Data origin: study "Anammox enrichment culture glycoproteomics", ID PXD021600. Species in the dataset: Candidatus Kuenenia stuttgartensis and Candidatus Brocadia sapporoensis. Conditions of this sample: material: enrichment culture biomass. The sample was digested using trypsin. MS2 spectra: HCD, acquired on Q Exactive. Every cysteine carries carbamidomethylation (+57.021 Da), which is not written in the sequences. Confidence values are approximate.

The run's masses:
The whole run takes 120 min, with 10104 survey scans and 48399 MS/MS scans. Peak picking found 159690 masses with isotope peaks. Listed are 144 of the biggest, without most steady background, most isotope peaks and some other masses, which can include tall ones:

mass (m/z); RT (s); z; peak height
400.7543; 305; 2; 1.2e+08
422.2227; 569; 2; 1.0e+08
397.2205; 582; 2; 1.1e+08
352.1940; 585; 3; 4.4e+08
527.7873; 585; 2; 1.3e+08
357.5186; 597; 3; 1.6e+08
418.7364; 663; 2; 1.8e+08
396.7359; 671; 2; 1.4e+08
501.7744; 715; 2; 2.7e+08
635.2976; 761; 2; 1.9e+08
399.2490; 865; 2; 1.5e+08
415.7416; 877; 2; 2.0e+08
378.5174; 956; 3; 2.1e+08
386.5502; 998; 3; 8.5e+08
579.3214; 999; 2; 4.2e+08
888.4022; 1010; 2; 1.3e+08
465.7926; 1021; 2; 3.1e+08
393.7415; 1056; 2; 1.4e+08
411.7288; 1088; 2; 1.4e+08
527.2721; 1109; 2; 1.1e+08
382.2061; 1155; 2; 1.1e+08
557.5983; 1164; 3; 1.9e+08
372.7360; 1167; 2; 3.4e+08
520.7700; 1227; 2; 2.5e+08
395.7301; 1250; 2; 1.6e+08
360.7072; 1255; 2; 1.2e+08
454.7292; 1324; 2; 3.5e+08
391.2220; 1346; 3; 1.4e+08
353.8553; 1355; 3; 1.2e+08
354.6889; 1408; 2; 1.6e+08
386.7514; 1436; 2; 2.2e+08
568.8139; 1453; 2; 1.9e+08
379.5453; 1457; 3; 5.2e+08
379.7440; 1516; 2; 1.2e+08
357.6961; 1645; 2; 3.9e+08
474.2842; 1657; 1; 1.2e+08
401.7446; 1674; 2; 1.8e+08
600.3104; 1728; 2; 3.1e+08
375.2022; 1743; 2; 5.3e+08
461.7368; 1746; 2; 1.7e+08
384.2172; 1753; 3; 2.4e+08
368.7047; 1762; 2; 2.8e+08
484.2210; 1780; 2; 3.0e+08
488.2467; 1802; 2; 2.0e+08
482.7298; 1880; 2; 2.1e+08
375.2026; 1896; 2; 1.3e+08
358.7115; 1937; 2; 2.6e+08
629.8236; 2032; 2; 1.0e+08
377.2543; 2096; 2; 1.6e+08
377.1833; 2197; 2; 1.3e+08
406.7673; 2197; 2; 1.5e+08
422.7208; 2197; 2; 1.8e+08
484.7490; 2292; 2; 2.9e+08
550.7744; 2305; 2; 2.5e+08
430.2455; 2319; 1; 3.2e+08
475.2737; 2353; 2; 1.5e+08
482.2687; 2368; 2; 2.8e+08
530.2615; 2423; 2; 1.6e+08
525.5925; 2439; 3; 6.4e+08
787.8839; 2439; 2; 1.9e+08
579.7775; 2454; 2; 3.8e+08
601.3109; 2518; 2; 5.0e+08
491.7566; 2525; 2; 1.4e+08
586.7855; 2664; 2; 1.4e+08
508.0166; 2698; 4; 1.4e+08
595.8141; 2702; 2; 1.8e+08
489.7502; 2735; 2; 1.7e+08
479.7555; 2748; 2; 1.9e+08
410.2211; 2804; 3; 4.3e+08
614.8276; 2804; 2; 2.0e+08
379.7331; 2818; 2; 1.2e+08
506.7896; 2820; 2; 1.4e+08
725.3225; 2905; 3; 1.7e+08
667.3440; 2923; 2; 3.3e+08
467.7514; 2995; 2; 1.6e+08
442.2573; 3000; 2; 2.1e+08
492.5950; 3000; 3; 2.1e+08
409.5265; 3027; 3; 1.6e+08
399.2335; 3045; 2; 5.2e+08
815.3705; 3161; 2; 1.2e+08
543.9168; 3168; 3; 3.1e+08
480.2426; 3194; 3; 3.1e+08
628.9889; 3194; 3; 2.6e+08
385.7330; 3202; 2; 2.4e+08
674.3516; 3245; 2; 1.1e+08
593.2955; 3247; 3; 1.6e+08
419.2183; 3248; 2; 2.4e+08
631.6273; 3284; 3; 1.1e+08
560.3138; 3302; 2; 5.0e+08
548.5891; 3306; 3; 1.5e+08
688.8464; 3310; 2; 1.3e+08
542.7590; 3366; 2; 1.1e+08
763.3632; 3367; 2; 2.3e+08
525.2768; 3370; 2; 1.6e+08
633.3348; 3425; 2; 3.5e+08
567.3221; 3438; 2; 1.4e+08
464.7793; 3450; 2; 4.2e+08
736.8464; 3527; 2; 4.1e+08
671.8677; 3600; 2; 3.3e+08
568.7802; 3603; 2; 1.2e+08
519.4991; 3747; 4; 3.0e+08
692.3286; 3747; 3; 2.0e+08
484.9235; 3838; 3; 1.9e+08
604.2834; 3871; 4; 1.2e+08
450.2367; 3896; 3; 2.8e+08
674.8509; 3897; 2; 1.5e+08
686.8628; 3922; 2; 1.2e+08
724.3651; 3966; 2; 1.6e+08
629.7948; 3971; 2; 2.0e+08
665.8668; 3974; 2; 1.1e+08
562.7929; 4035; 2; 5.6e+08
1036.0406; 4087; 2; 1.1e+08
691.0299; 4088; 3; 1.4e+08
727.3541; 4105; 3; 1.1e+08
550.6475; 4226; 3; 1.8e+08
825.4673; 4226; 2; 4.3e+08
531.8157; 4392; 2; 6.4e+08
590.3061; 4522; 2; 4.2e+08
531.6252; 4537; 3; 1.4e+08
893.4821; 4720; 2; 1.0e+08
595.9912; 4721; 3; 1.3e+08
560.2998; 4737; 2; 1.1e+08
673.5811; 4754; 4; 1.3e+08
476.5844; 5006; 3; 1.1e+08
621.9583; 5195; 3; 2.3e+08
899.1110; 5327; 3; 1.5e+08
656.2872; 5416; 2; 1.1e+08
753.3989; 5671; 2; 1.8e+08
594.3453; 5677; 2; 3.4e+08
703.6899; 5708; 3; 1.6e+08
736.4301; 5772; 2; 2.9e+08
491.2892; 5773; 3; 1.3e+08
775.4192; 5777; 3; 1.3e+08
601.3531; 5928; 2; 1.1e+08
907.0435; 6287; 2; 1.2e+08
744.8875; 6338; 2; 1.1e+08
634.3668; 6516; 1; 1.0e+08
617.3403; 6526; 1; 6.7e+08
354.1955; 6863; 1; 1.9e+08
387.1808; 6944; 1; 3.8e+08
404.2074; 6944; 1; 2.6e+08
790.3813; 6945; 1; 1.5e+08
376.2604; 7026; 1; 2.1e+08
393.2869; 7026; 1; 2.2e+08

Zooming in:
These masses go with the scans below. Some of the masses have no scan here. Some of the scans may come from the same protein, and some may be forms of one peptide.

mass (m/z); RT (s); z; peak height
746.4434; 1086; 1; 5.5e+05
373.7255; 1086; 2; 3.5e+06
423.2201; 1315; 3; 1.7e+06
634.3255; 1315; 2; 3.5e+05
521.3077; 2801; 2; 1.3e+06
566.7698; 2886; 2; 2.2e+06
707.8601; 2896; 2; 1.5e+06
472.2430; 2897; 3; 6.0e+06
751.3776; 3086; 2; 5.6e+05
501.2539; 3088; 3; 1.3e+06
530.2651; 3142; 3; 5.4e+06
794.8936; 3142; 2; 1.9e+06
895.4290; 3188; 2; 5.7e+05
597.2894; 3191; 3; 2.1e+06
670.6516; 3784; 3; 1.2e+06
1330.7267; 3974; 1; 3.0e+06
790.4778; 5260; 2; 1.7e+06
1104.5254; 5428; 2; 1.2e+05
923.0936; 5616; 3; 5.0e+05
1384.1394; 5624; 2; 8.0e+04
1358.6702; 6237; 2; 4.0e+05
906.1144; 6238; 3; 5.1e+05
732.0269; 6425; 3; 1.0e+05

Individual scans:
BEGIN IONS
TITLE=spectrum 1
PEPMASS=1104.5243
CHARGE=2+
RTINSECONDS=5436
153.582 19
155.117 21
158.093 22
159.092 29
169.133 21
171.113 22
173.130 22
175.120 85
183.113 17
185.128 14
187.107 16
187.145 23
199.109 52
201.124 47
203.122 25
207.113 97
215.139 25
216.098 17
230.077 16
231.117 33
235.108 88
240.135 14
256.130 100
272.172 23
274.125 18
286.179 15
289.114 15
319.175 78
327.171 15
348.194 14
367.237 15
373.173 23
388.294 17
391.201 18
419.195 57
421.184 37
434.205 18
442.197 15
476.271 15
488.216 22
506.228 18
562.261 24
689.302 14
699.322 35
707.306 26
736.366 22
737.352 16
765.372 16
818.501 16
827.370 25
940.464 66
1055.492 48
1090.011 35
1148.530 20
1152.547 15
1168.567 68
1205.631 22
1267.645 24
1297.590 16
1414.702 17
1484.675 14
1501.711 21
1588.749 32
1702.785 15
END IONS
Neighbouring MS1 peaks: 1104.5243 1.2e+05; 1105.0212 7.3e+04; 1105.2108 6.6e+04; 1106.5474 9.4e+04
Hits:
* [Formyl]-VAGYSNSSFVIDLQHQDGSR [fairly confident, 90%]
Identified fragments: 175.120 y(1) +R; 319.175 y(3) +GS; 434.205 y(4) +D; 562.261 y(5) +Q; 699.322 y(6) +H; 940.464 y(8) +LQ; 1055.492 y(9) +D; 1168.567 y(10) +I; 1267.645 y(11) +V; 199.109 b(2) +[Formyl]-VA; 256.130 b(3) +G; 419.195 b(4) +Y; 506.228 b(5) +S; 707.306 b(7) +NS; 158.093 y(1)-NH3; 488.216 b(5)-H2O; 171.113 a(2); 391.201 a(4); 207.113 internal SF-CO; 235.108 internal SF; 289.114 internal SNS

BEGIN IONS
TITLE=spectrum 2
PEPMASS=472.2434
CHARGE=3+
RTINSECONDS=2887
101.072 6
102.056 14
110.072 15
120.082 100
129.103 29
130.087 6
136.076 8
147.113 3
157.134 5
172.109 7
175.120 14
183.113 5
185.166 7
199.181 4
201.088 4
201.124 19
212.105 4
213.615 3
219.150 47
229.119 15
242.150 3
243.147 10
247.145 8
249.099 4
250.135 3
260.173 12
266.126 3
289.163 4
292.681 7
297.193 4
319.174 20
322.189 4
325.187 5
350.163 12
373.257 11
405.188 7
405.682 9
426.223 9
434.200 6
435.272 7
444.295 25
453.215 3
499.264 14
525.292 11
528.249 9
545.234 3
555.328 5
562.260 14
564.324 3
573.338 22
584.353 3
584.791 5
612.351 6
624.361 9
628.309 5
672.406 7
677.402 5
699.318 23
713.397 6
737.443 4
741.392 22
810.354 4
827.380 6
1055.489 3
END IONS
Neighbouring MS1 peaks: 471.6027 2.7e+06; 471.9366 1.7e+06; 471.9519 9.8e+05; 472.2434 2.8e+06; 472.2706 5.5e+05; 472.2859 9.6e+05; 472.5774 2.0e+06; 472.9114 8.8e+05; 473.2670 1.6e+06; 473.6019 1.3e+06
Against scan 1, the neutral mass is about 793.33 Da lighter. Recurring here: scan 1's y(1), y(3), y(4), y(5), y(6) and y(9).
Hits:
* FVIDLQHQDGSR [confident, 99%]
Identified fragments: 175.120 y(1) +R; 319.174 y(3) +GS; 434.200 y(4) +D; 562.260 y(5) +Q; 699.318 y(6) +H; 350.163 y(6)++; 827.380 y(7) +Q; 1055.489 y(9) +DL; 528.249 y(9)++; 584.791 y(10)++ +I; 247.145 b(2) +FV; 545.234 y(5)-NH3; 810.354 y(7)-NH3; 405.188 y(7)-H2O++; 405.682 y(7)-NH3++; 219.150 a(2); 201.124 internal ID-CO; 229.119 internal ID; 242.150 internal LQ; 266.126 internal QH; 101.072 Imm-Q; 110.072 Imm-H; 120.082 Imm-F

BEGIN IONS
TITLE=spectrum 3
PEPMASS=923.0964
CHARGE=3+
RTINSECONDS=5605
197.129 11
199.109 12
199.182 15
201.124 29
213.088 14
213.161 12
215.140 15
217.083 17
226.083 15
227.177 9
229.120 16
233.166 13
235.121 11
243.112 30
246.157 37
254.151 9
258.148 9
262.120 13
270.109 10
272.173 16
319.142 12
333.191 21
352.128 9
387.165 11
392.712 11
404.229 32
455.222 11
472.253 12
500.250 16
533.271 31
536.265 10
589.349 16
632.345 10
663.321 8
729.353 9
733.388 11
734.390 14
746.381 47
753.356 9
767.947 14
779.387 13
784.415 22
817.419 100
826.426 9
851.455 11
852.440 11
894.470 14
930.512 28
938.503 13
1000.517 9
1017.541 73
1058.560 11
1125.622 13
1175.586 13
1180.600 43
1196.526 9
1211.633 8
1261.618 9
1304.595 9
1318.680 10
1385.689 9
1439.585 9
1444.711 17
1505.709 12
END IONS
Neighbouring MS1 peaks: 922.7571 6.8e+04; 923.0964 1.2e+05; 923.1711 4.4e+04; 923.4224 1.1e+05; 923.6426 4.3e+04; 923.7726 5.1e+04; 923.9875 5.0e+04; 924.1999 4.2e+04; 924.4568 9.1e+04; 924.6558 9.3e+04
Hits:
* NQSGIYTDTTDADGFYSIANVEAGTR with an M+1 precursor [confident, 99%]
Identified fragments: 333.191 y(3) +GTR; 404.229 y(4) +A; 533.271 y(5) +E; 632.345 y(6) +V; 746.381 y(7) +N; 817.419 y(8) +A; 930.512 y(9) +I; 1017.541 y(10) +S; 1180.600 y(11) +Y; 243.112 b(2) +NQ; 387.165 b(4) +SG; 500.250 b(5) +I; 663.321 b(6) +Y; 1196.526 b(11); 1439.585 b(14) +ADG; 729.353 y(7)-NH3; 1000.517 y(10)-NH3; 226.083 b(2)-NH3; 472.253 a(5); 201.124 internal SI; 217.083 internal TD; 229.120 internal VE; 258.148 internal SGI

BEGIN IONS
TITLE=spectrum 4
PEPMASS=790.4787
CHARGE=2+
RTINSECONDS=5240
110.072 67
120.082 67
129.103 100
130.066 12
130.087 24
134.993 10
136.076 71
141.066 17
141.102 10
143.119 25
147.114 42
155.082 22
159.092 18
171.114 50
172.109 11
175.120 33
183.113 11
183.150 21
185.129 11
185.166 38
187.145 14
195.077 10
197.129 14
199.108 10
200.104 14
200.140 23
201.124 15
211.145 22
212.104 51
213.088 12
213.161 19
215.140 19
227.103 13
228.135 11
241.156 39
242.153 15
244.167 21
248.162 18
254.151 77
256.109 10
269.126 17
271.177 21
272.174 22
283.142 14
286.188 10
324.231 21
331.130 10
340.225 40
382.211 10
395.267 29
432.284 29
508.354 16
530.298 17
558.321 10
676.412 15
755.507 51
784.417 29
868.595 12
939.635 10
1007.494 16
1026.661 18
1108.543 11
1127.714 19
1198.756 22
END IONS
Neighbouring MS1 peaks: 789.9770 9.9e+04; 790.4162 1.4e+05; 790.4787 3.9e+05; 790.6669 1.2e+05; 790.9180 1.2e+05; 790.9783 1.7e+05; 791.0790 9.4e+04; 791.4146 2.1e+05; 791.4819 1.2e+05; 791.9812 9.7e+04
Hits:
* LGT[Dehydrated]QATSALPLIALTK [fairly confident, 85%]
Identified fragments: 147.114 y(1) +K; 248.162 y(2) +T; 432.284 y(4) +AL; 755.507 y(7) +PLI; 868.595 y(8) +L; 939.635 y(9) +A; 1026.661 y(10) +S; 1127.714 y(11) +T; 1198.756 y(12) +A; 171.114 b(2) +LG; 254.151 b(3) +T[Dehydrated]; 382.211 b(4) +Q; 129.103 y(1)-H2O; 130.087 y(1)-NH3; 143.119 a(2); 269.126 internal GT[Dehydrated]Q; 283.142 internal T[Dehydrated]QA; 324.231 internal LPL; 395.267 internal ALPL; 508.354 internal PLIAL

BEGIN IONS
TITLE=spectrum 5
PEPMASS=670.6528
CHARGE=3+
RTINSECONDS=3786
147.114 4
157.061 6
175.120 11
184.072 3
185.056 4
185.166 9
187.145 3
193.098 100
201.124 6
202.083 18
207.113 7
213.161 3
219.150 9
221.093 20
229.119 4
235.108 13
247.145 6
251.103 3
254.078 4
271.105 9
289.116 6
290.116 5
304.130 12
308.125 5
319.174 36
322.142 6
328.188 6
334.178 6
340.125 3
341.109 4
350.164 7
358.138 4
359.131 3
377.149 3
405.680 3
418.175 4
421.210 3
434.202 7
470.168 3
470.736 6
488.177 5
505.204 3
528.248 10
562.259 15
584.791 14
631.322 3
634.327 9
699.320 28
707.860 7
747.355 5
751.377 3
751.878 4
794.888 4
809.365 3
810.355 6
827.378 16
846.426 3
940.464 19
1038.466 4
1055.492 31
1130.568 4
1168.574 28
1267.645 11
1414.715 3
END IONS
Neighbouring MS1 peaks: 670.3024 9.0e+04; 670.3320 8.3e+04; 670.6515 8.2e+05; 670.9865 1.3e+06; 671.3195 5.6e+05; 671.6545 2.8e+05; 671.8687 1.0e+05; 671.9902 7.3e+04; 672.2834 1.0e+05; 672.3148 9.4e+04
Compared with scan 2, the neutral mass is about 595.23 Da heavier. Shared peaks include that scan's y(4), y(5), y(6), y(6)++, y(7), y(9), y(9)++ and y(10)++.
Hits:
* GYSNSSFVIDLQHQDGSR [confident, 99%]
Identified fragments: 175.120 y(1) +R; 319.174 y(3) +GS; 434.202 y(4) +D; 562.259 y(5) +Q; 699.320 y(6) +H; 350.164 y(6)++; 827.378 y(7) +Q; 940.464 y(8) +L; 470.736 y(8)++; 1055.492 y(9) +D; 528.248 y(9)++; 1168.574 y(10) +I; 584.791 y(10)++; 1267.645 y(11) +V; 634.327 y(11)++; 1414.715 y(12) +F; 707.860 y(12)++; 751.377 y(13)++ +S; 794.888 y(14)++ +S; 221.093 b(2) +GY; 308.125 b(3) +S; 809.365 y(7)-H2O; 810.355 y(7)-NH3; 405.680 y(7)-NH3++; 1038.466 y(9)-NH3; 290.116 b(3)-H2O; 193.098 a(2); 184.072 internal SN-H2O; 185.166 internal VI-CO; 201.124 internal ID-CO; 202.083 internal SN; 207.113 internal SF-CO; 213.161 internal VI; 219.150 internal FV-CO; 229.119 internal ID; 235.108 internal SF; 247.145 internal FV; 251.103 internal YS; 271.105 internal SNS-H2O; 289.116 internal SNS; 304.130 internal SSF-H2O; 322.142 internal SSF; 328.188 internal VID; 334.178 internal SFV; 421.210 internal SSFV; 751.878 y(13)++ iso1

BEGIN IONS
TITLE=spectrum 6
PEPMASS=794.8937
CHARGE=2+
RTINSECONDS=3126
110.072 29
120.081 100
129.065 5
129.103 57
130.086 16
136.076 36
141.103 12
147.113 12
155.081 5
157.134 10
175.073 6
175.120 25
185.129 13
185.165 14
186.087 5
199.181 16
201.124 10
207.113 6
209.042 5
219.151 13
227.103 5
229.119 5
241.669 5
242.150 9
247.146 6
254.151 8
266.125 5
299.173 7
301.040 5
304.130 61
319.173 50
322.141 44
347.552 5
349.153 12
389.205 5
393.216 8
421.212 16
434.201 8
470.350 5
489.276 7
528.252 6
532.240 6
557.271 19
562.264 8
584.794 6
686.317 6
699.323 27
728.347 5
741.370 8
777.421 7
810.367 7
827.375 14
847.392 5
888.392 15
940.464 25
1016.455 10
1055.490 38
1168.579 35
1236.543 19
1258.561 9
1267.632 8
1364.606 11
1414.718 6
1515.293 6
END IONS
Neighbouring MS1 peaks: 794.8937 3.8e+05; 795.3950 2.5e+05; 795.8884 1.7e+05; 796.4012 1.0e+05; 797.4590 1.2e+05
Against scan 2, the neutral mass is about 174.06 Da heavier. The peaks in common include scan 2's y(3), y(4), y(5), y(6), y(7), y(9), y(9)++ and y(10)++. Shifted by that mass: that scan's b(2) to 421.212 (b(4) here).
Hits:
* SSFVIDLQHQDGSR [confident, 99%]
Identified fragments: 175.120 y(1) +R; 319.173 y(3) +GS; 434.201 y(4) +D; 562.264 y(5) +Q; 699.323 y(6) +H; 827.375 y(7) +Q; 940.464 y(8) +L; 1055.490 y(9) +D; 528.252 y(9)++; 1168.579 y(10) +I; 584.794 y(10)++; 1267.632 y(11) +V; 1414.718 y(12) +F; 175.073 b(2) +SS; 322.141 b(3) +F; 421.212 b(4) +V; 304.130 b(3)-H2O; 393.216 a(4); 201.124 internal ID-CO; 219.151 internal FV-CO; 229.119 internal ID; 242.150 internal LQ; 247.146 internal FV; 266.125 internal QH; 110.072 Imm-H; 120.081 Imm-F

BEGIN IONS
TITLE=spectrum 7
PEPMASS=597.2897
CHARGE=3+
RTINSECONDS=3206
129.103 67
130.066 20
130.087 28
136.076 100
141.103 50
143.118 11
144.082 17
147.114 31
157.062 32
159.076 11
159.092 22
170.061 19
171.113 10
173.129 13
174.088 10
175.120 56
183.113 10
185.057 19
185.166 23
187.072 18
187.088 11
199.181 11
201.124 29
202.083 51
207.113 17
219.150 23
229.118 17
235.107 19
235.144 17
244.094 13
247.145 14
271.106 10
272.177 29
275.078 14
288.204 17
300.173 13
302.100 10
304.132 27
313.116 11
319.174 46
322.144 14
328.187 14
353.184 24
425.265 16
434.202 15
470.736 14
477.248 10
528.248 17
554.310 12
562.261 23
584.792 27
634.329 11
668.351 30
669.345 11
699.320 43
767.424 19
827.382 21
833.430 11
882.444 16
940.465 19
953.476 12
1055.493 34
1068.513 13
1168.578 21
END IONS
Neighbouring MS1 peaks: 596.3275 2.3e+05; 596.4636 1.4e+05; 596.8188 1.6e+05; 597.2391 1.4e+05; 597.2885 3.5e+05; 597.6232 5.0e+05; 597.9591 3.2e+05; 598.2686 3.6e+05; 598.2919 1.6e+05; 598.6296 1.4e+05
Relative to scan 6, the neutral mass is about 201.07 Da heavier. Shared peaks include scan 6's y(5), y(6), y(7), y(8), y(9), y(9)++, y(10) and y(10)++.
Hits:
* SNSSFVIDLQHQDGSR [confident, 99%]
Identified fragments: 175.120 y(1) +R; 319.174 y(3) +GS; 434.202 y(4) +D; 562.261 y(5) +Q; 699.320 y(6) +H; 827.382 y(7) +Q; 940.465 y(8) +L; 470.736 y(8)++; 1055.493 y(9) +D; 528.248 y(9)++; 1168.578 y(10) +I; 584.792 y(10)++; 634.329 y(11)++ +V; 202.083 b(2) +SN; 185.057 b(2)-NH3; 271.106 b(3)-H2O; 174.088 a(2); 304.132 internal SSF-H2O; 322.144 internal SSF; 328.187 internal VID

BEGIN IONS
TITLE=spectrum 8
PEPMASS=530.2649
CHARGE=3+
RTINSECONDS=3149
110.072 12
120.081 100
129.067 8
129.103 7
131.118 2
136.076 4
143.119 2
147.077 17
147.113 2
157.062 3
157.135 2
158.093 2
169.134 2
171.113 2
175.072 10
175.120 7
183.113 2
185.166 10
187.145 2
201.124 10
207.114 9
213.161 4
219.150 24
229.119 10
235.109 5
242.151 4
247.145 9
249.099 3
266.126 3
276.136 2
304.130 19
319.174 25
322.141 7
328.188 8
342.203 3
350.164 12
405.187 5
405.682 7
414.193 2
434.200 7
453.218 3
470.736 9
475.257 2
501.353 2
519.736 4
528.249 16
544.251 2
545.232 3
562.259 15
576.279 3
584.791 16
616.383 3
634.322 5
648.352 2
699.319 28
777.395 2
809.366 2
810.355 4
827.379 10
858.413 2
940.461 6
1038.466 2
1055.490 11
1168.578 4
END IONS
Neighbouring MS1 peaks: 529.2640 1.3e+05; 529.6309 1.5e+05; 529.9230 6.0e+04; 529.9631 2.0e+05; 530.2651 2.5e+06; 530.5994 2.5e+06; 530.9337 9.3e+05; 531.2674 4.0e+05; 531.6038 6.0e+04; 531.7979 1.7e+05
The same neutral mass as scan 6, at another charge and at about the same time. Recurring here: scan 6's y(5), y(6), y(7), y(8), y(9), y(9)++, y(10) and y(10)++.
Hits:
* SSFVIDLQHQDGSR [confident, 99%]
Identified fragments: 175.120 y(1) +R; 319.174 y(3) +GS; 434.200 y(4) +D; 562.259 y(5) +Q; 699.319 y(6) +H; 350.164 y(6)++; 827.379 y(7) +Q; 414.193 y(7)++; 940.461 y(8) +L; 470.736 y(8)++; 1055.490 y(9) +D; 528.249 y(9)++; 1168.578 y(10) +I; 584.791 y(10)++; 634.322 y(11)++ +V; 175.072 b(2) +SS; 322.141 b(3) +F; 158.093 y(1)-NH3; 544.251 y(5)-H2O; 545.232 y(5)-NH3; 809.366 y(7)-H2O; 810.355 y(7)-NH3; 405.187 y(7)-H2O++; 405.682 y(7)-NH3++; 1038.466 y(9)-NH3; 519.736 y(9)-NH3++; 576.279 y(10)-NH3++; 157.062 b(2)-H2O; 304.130 b(3)-H2O; 147.077 a(2); 185.166 internal VI-CO; 201.124 internal ID-CO; 207.114 internal SF-CO; 213.161 internal VI; 219.150 internal FV-CO; 229.119 internal ID; 235.109 internal SF; 242.151 internal LQ; 247.145 internal FV; 266.126 internal QH; 328.188 internal VID; 342.203 internal IDL; 475.257 internal FVID; 110.072 Imm-H; 120.081 Imm-F

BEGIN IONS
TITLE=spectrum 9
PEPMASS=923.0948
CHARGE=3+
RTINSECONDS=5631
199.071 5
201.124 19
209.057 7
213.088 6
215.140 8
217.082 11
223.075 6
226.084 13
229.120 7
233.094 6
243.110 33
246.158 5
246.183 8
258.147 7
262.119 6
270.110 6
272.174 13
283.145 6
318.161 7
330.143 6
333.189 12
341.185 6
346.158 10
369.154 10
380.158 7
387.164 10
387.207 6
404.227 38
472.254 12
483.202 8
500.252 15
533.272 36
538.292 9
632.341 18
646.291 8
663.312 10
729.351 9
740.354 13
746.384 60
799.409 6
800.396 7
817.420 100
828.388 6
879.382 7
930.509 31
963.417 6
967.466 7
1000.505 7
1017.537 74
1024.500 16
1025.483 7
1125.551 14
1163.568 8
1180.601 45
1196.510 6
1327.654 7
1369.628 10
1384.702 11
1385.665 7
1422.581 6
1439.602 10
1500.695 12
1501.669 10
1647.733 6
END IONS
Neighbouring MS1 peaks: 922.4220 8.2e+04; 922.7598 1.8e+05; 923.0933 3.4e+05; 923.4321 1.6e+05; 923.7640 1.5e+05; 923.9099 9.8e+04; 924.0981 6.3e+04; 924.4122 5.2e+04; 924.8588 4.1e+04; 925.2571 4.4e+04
Hits:
* NQSGIYTDTTDADGFYSIANVEAGTR with an M+1 precursor [confident, 99%]
Identified fragments: 333.189 y(3) +GTR; 404.227 y(4) +A; 533.272 y(5) +E; 632.341 y(6) +V; 746.384 y(7) +N; 817.420 y(8) +A; 930.509 y(9) +I; 1017.537 y(10) +S; 1180.601 y(11) +Y; 1384.702 y(13) +GF; 243.110 b(2) +NQ; 330.143 b(3) +S; 387.164 b(4) +G; 500.252 b(5) +I; 663.312 b(6) +Y; 879.382 b(8) +TD; 1196.510 b(11) +TTD; 1439.602 b(14) +ADG; 729.351 y(7)-NH3; 799.409 y(8)-H2O; 800.396 y(8)-NH3; 1000.505 y(10)-NH3; 1163.568 y(11)-NH3; 226.084 b(2)-NH3; 369.154 b(4)-H2O; 646.291 b(6)-NH3; 963.417 b(9)-NH3; 1422.581 b(14)-NH3; 472.254 a(5); 199.071 internal TD-H2O; 201.124 internal SI; 217.082 internal TD; 229.120 internal VE; 258.147 internal SGI

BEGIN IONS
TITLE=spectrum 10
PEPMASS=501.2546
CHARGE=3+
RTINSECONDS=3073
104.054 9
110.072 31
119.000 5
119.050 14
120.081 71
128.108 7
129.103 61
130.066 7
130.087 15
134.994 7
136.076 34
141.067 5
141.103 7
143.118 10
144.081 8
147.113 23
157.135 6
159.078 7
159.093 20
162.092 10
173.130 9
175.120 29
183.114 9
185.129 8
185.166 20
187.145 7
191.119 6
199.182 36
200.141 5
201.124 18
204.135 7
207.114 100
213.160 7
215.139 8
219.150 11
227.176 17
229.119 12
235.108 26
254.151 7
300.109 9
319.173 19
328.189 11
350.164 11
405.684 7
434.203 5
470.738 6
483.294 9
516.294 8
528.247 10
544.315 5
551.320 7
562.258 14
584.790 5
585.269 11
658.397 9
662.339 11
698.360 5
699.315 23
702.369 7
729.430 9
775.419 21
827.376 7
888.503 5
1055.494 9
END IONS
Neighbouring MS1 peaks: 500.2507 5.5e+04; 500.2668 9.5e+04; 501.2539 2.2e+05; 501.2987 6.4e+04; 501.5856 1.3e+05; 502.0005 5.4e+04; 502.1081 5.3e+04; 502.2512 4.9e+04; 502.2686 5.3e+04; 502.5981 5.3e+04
Relative to scan 6, this peptide measures about 87.03 Da lighter. Shared peaks include scan 6's y(3), y(4), y(5), y(6), y(7), y(9), y(9)++ and y(10)++. Shifted by that mass: that scan's b(3) to 235.108 (b(2) here).
Hits:
* SFVIDLQHQDGSR [confident, 99%]
Identified fragments: 175.120 y(1) +R; 319.173 y(3) +GS; 434.203 y(4) +D; 562.258 y(5) +Q; 699.315 y(6) +H; 350.164 y(6)++; 827.376 y(7) +Q; 470.738 y(8)++ +L; 1055.494 y(9) +D; 528.247 y(9)++; 584.790 y(10)++ +I; 235.108 b(2) +SF; 405.684 y(7)-NH3++; 207.114 a(2); 328.189 internal VID; 110.072 Imm-H; 120.081 Imm-F

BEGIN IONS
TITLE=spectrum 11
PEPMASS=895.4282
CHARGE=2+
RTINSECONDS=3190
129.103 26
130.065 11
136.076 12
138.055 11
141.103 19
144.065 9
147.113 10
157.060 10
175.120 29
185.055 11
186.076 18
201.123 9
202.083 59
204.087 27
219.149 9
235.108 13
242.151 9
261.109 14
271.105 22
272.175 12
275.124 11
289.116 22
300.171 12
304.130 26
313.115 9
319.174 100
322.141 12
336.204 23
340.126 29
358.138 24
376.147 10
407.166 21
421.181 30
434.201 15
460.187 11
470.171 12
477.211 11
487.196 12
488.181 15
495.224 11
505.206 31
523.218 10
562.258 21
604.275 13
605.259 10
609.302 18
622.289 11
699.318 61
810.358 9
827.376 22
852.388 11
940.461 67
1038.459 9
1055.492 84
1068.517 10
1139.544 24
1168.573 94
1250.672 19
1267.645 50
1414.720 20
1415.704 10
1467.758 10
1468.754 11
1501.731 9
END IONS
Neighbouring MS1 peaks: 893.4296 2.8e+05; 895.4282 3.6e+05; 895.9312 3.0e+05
Same neutral mass as scan 7, in a different charge state and at about the same time. The peaks in common include scan 7's y(3), y(4), y(5), y(6), y(7), y(8), y(9) and y(10).
Hits:
* SNSSFVIDLQHQDGSR [confident, 99%]
Identified fragments: 175.120 y(1) +R; 319.174 y(3) +GS; 434.201 y(4) +D; 562.258 y(5) +Q; 699.318 y(6) +H; 827.376 y(7) +Q; 940.461 y(8) +L; 1055.492 y(9) +D; 1168.573 y(10) +I; 1267.645 y(11) +V; 1414.720 y(12) +F; 1501.731 y(13) +S; 202.083 b(2) +SN; 289.116 b(3) +S; 376.147 b(4) +S; 523.218 b(5) +F; 622.289 b(6) +V; 810.358 y(7)-NH3; 1038.459 y(9)-NH3; 185.055 b(2)-NH3; 271.105 b(3)-H2O; 358.138 b(4)-H2O; 505.206 b(5)-H2O; 604.275 b(6)-H2O; 605.259 b(6)-NH3; 495.224 a(5); 235.108 internal SF; 242.151 internal LQ; 304.130 internal SSF-H2O; 322.141 internal SSF

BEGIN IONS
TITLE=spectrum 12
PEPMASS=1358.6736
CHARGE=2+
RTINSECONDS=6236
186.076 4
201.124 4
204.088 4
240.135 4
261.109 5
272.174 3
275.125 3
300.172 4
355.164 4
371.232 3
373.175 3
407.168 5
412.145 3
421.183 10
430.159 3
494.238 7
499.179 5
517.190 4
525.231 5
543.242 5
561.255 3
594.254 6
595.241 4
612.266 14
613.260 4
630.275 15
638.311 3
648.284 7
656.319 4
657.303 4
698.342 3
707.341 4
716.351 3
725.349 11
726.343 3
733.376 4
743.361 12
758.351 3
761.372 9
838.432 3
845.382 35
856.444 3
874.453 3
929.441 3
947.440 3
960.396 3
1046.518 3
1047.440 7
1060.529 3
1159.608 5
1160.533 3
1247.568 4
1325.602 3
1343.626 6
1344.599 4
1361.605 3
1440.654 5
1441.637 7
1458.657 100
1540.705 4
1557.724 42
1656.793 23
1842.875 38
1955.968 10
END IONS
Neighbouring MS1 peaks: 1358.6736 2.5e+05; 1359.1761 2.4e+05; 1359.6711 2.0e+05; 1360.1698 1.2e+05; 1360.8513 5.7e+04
Hits:
* ISSTDGSLIWVVPNSLSDSTYGFRD [confident, 99%]
Identified fragments: 494.238 y(4); 657.303 y(5) +Y; 758.351 y(6) +T; 845.382 y(7) +S; 1047.440 y(9) +SD; 1160.533 y(10) +L; 1247.568 y(11) +S; 1361.605 y(12) +N; 1458.657 y(13) +P; 1557.724 y(14) +V; 1656.793 y(15) +V; 1842.875 y(16) +W; 1955.968 y(17) +I; 201.124 b(2) +IS; 561.255 b(6); 648.284 b(7) +S; 761.372 b(8) +L; 874.453 b(9) +I; 1060.529 b(10) +W; 1159.608 b(11) +V; 1440.654 y(13)-H2O; 1441.637 y(13)-NH3; 1540.705 y(14)-NH3; 543.242 b(6)-H2O; 630.275 b(7)-H2O; 743.361 b(8)-H2O; 856.444 b(9)-H2O; 733.376 a(8); 300.172 internal IW; 371.232 internal GSLI; 373.175 internal DGSL

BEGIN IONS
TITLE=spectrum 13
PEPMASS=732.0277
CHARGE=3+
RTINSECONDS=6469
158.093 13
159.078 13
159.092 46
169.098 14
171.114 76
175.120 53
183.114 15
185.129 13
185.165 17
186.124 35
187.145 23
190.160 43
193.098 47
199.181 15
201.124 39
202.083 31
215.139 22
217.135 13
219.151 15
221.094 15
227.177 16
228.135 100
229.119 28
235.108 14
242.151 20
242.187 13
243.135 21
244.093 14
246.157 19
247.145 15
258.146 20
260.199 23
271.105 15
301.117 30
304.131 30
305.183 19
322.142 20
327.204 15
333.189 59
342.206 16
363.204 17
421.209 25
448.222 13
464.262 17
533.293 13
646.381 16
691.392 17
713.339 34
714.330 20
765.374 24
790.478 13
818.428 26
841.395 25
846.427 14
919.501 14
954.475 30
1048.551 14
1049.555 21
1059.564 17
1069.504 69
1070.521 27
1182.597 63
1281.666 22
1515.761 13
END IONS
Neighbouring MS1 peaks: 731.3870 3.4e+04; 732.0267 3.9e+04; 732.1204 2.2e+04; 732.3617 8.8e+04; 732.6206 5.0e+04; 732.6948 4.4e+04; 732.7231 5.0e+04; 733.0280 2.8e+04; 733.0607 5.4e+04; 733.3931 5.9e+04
Hits: no reliable match

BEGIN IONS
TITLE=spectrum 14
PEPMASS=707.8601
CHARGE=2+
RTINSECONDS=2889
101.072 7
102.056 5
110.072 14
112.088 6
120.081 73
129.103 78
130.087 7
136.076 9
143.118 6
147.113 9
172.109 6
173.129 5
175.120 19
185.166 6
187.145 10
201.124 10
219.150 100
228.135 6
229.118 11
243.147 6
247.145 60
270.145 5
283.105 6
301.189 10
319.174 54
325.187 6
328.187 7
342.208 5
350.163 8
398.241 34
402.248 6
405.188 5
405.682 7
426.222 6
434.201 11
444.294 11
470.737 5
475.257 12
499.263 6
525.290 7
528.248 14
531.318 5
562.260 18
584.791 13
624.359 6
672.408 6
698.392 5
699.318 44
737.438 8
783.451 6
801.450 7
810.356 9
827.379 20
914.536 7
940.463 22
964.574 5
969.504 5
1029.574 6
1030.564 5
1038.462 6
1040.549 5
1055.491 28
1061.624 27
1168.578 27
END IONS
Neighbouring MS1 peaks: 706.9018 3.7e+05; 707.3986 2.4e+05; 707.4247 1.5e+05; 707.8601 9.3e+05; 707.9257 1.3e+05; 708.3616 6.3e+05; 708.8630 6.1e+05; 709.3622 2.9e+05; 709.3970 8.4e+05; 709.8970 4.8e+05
The same neutral mass as scan 2, in a different charge state and at about the same time. Recurring here: that scan's y(4), y(5), y(6), y(6)++, y(7), y(9), y(9)++ and y(10)++.
Hits:
* FVIDLQHQDGSR [confident, 99%]
Identified fragments: 175.120 y(1) +R; 319.174 y(3) +GS; 434.201 y(4) +D; 562.260 y(5) +Q; 699.318 y(6) +H; 350.163 y(6)++; 827.379 y(7) +Q; 940.463 y(8) +L; 470.737 y(8)++; 1055.491 y(9) +D; 528.248 y(9)++; 1168.578 y(10) +I; 584.791 y(10)++; 247.145 b(2) +FV; 475.257 b(4) +ID; 810.356 y(7)-NH3; 405.188 y(7)-H2O++; 405.682 y(7)-NH3++; 1038.462 y(9)-NH3; 698.392 b(6)-H2O; 219.150 a(2); 201.124 internal ID-CO; 229.118 internal ID; 328.187 internal VID; 101.072 Imm-Q; 110.072 Imm-H; 112.088 Imm-R-NH3; 120.081 Imm-F

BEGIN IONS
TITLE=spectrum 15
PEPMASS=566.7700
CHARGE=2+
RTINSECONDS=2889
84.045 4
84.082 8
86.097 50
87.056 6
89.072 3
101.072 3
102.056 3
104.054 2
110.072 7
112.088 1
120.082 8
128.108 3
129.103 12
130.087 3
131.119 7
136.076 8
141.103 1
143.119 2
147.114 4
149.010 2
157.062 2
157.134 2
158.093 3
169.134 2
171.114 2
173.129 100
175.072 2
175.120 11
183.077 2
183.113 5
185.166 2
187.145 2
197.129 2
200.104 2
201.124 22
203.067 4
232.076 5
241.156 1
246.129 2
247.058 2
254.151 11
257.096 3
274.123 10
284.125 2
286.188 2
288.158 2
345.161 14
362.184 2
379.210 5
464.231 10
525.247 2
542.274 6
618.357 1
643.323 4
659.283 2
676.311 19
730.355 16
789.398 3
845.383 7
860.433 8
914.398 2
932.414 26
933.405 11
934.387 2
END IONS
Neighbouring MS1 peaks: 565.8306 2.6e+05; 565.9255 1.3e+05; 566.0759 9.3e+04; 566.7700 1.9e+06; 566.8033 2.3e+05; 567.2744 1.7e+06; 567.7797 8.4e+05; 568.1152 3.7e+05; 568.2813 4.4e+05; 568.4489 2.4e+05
Hits:
* SLSDSTYGFR [confident, 99%]
Identified fragments: 175.120 y(1) +R; 379.210 y(3) +GF; 542.274 y(4) +Y; 643.323 y(5) +T; 730.355 y(6) +S; 845.383 y(7) +D; 932.414 y(8) +S; 201.124 b(2) +SL; 288.158 b(3) +S; 158.093 y(1)-NH3; 362.184 y(3)-NH3; 525.247 y(4)-NH3; 914.398 y(8)-H2O; 183.113 b(2)-H2O; 173.129 a(2); 175.072 internal SD-CO; 203.067 internal SD; 86.097 Imm-L/I; 112.088 Imm-R-NH3; 120.082 Imm-F; 136.076 Imm-Y

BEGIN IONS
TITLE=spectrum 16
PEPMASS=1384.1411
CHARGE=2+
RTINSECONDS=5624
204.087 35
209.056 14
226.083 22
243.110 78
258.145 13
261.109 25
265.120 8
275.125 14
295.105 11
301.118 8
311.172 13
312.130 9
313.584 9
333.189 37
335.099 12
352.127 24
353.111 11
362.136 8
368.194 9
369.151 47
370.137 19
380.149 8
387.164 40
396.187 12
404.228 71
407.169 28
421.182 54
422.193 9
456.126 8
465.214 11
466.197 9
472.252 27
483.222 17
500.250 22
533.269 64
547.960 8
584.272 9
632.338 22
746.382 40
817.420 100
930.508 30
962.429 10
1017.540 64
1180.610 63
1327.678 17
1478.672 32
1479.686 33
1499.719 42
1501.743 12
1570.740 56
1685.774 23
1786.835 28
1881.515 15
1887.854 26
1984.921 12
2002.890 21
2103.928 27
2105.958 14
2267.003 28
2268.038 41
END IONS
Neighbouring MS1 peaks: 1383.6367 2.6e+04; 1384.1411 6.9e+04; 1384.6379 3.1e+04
Hits:
* NQSGIYTDTTDADGFYSIANVEAGTR with an M+1 precursor [confident, 99%]
Identified fragments: 333.189 y(3) +GTR; 404.228 y(4) +A; 533.269 y(5) +E; 632.338 y(6) +V; 746.382 y(7) +N; 817.420 y(8) +A; 930.508 y(9) +I; 1017.540 y(10) +S; 1180.610 y(11) +Y; 1327.678 y(12) +F; 1499.719 y(14) +DG; 1570.740 y(15) +A; 1685.774 y(16) +D; 1786.835 y(17) +T; 1887.854 y(18) +T; 2002.890 y(19) +D; 2103.928 y(20) +T; 2267.003 y(21) +Y; 243.110 b(2) +NQ; 387.164 b(4) +SG; 500.250 b(5) +I; 1984.921 y(19)-H2O; 226.083 b(2)-NH3; 312.130 b(3)-H2O; 369.151 b(4)-H2O; 370.137 b(4)-NH3; 483.222 b(5)-NH3; 962.429 b(9)-H2O; 472.252 a(5); 258.145 internal SGI; 265.120 internal YT; 362.136 internal YTD-H2O; 380.149 internal YTD

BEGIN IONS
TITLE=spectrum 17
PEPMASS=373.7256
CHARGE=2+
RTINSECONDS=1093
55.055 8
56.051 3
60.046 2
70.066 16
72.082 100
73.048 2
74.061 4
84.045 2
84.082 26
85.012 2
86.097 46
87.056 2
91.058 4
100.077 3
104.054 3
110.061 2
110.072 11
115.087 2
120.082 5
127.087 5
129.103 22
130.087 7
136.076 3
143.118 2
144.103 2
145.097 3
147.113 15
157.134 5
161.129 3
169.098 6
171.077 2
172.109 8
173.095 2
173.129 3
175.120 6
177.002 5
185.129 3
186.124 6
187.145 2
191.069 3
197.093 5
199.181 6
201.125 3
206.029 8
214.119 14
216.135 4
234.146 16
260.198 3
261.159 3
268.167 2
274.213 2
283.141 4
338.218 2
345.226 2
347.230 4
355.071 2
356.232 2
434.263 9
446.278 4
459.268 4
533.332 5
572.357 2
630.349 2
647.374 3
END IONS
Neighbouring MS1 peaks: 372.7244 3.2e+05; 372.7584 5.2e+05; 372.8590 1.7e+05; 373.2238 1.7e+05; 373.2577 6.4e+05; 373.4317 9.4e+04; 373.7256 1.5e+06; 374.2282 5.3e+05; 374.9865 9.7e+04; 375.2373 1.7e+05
Hits:
* VNVSLSK [confident, 99%]
Identified fragments: 147.113 y(1) +K; 234.146 y(2) +S; 347.230 y(3) +L; 434.263 y(4) +S; 533.332 y(5) +V; 647.374 y(6) +N; 214.119 b(2) +VN; 129.103 y(1)-H2O; 130.087 y(1)-NH3; 216.135 y(2)-H2O; 630.349 y(6)-NH3; 197.093 b(2)-NH3; 186.124 a(2); 173.129 internal SL-CO; 201.125 internal SL; 60.046 Imm-S; 72.082 Imm-V; 84.082 Imm-K-NH3; 86.097 Imm-L/I; 87.056 Imm-N

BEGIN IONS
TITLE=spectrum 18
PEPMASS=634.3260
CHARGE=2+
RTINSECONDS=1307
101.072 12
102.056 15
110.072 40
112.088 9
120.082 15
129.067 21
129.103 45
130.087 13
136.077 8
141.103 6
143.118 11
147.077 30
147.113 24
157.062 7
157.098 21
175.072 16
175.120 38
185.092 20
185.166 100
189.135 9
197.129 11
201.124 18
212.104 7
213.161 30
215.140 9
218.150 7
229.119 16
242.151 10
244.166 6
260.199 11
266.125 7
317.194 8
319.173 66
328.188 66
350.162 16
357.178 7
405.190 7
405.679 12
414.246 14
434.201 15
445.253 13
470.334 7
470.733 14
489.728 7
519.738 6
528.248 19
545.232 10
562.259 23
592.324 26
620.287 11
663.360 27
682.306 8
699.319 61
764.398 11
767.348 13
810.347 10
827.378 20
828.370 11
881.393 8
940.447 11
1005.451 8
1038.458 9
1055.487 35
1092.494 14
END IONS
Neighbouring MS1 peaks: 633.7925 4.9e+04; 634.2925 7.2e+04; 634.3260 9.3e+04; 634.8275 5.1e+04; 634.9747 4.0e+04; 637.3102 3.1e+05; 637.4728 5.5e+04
Relative to scan 14, the neutral mass is about 147.07 Da lighter. The peaks in common include scan 14's y(4), y(5), y(6), y(6)++, y(7), y(8)++, y(9) and y(9)++. Moved by the same mass: that scan's b(4) to 328.188 (b(3) here).
Hits:
* VIDLQHQDGSR [confident, 99%]
Identified fragments: 175.120 y(1) +R; 319.173 y(3) +GS; 434.201 y(4) +D; 562.259 y(5) +Q; 699.319 y(6) +H; 350.162 y(6)++; 827.378 y(7) +Q; 470.733 y(8)++ +L; 1055.487 y(9) +D; 528.248 y(9)++; 213.161 b(2) +VI; 328.188 b(3) +D; 545.232 y(5)-NH3; 810.347 y(7)-NH3; 405.190 y(7)-H2O++; 405.679 y(7)-NH3++; 1038.458 y(9)-NH3; 519.738 y(9)-NH3++; 185.166 a(2); 201.124 internal ID-CO; 229.119 internal ID; 242.151 internal LQ; 266.125 internal QH; 357.178 internal DLQ; 101.072 Imm-Q; 110.072 Imm-H; 112.088 Imm-R-NH3

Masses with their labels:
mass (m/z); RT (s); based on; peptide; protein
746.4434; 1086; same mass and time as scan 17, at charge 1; VNVSLSK; S-layer protein (A0A6G7GLF5)
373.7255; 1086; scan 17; VNVSLSK; S-layer protein (A0A6G7GLF5)
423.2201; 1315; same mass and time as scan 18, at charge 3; VIDLQHQDGSR; S-layer protein (A0A6G7GLF5)
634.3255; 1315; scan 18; VIDLQHQDGSR; S-layer protein (A0A6G7GLF5)
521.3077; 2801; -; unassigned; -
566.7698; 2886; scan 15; SLSDSTYGFR; S-layer protein (A0A6G7GLF5)
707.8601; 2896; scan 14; FVIDLQHQDGSR; S-layer protein (A0A6G7GLF5)
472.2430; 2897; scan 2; FVIDLQHQDGSR; S-layer protein (A0A6G7GLF5)
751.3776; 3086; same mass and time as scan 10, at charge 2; SFVIDLQHQDGSR; S-layer protein (A0A6G7GLF5)
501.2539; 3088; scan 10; SFVIDLQHQDGSR; S-layer protein (A0A6G7GLF5)
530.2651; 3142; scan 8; SSFVIDLQHQDGSR; S-layer protein (A0A6G7GLF5)
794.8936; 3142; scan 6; SSFVIDLQHQDGSR; S-layer protein (A0A6G7GLF5)
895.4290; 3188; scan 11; SNSSFVIDLQHQDGSR; S-layer protein (A0A6G7GLF5)
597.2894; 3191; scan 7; SNSSFVIDLQHQDGSR; S-layer protein (A0A6G7GLF5)
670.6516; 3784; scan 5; GYSNSSFVIDLQHQDGSR; S-layer protein (A0A6G7GLF5)
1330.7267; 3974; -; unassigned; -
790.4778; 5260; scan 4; LGT[Dehydrated]QATSALPLIALTK; S-layer protein (A0A6G7GLF5)
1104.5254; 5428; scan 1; [Formyl]-VAGYSNSSFVIDLQHQDGSR; S-layer protein (A0A6G7GLF5)
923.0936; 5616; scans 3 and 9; NQSGIYTDTTDADGFYSIANVEAGTR with an M+1 precursor; S-layer protein (A0A6G7GLF5)
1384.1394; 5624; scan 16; NQSGIYTDTTDADGFYSIANVEAGTR with an M+1 precursor; S-layer protein (A0A6G7GLF5)
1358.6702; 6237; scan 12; ISSTDGSLIWVVPNSLSDSTYGFRD; S-layer protein (A0A6G7GLF5)
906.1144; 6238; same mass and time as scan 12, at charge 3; ISSTDGSLIWVVPNSLSDSTYGFRD; S-layer protein (A0A6G7GLF5)
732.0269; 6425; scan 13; unassigned; -

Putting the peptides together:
- Scans 1, 2, 3, 4, 5, 6, 7, 8, 9, 10, 11, 12, 14, 15, 16, 17 and 18: 12 peptides of S-layer protein (KsCSTR_09970, A0A6G7GLF5, Kuenenia stuttgartiensis). These scans cover residues 563-582, 590-614, 625-640, 1305-1330 and 1557-1563 of its 1563 residues.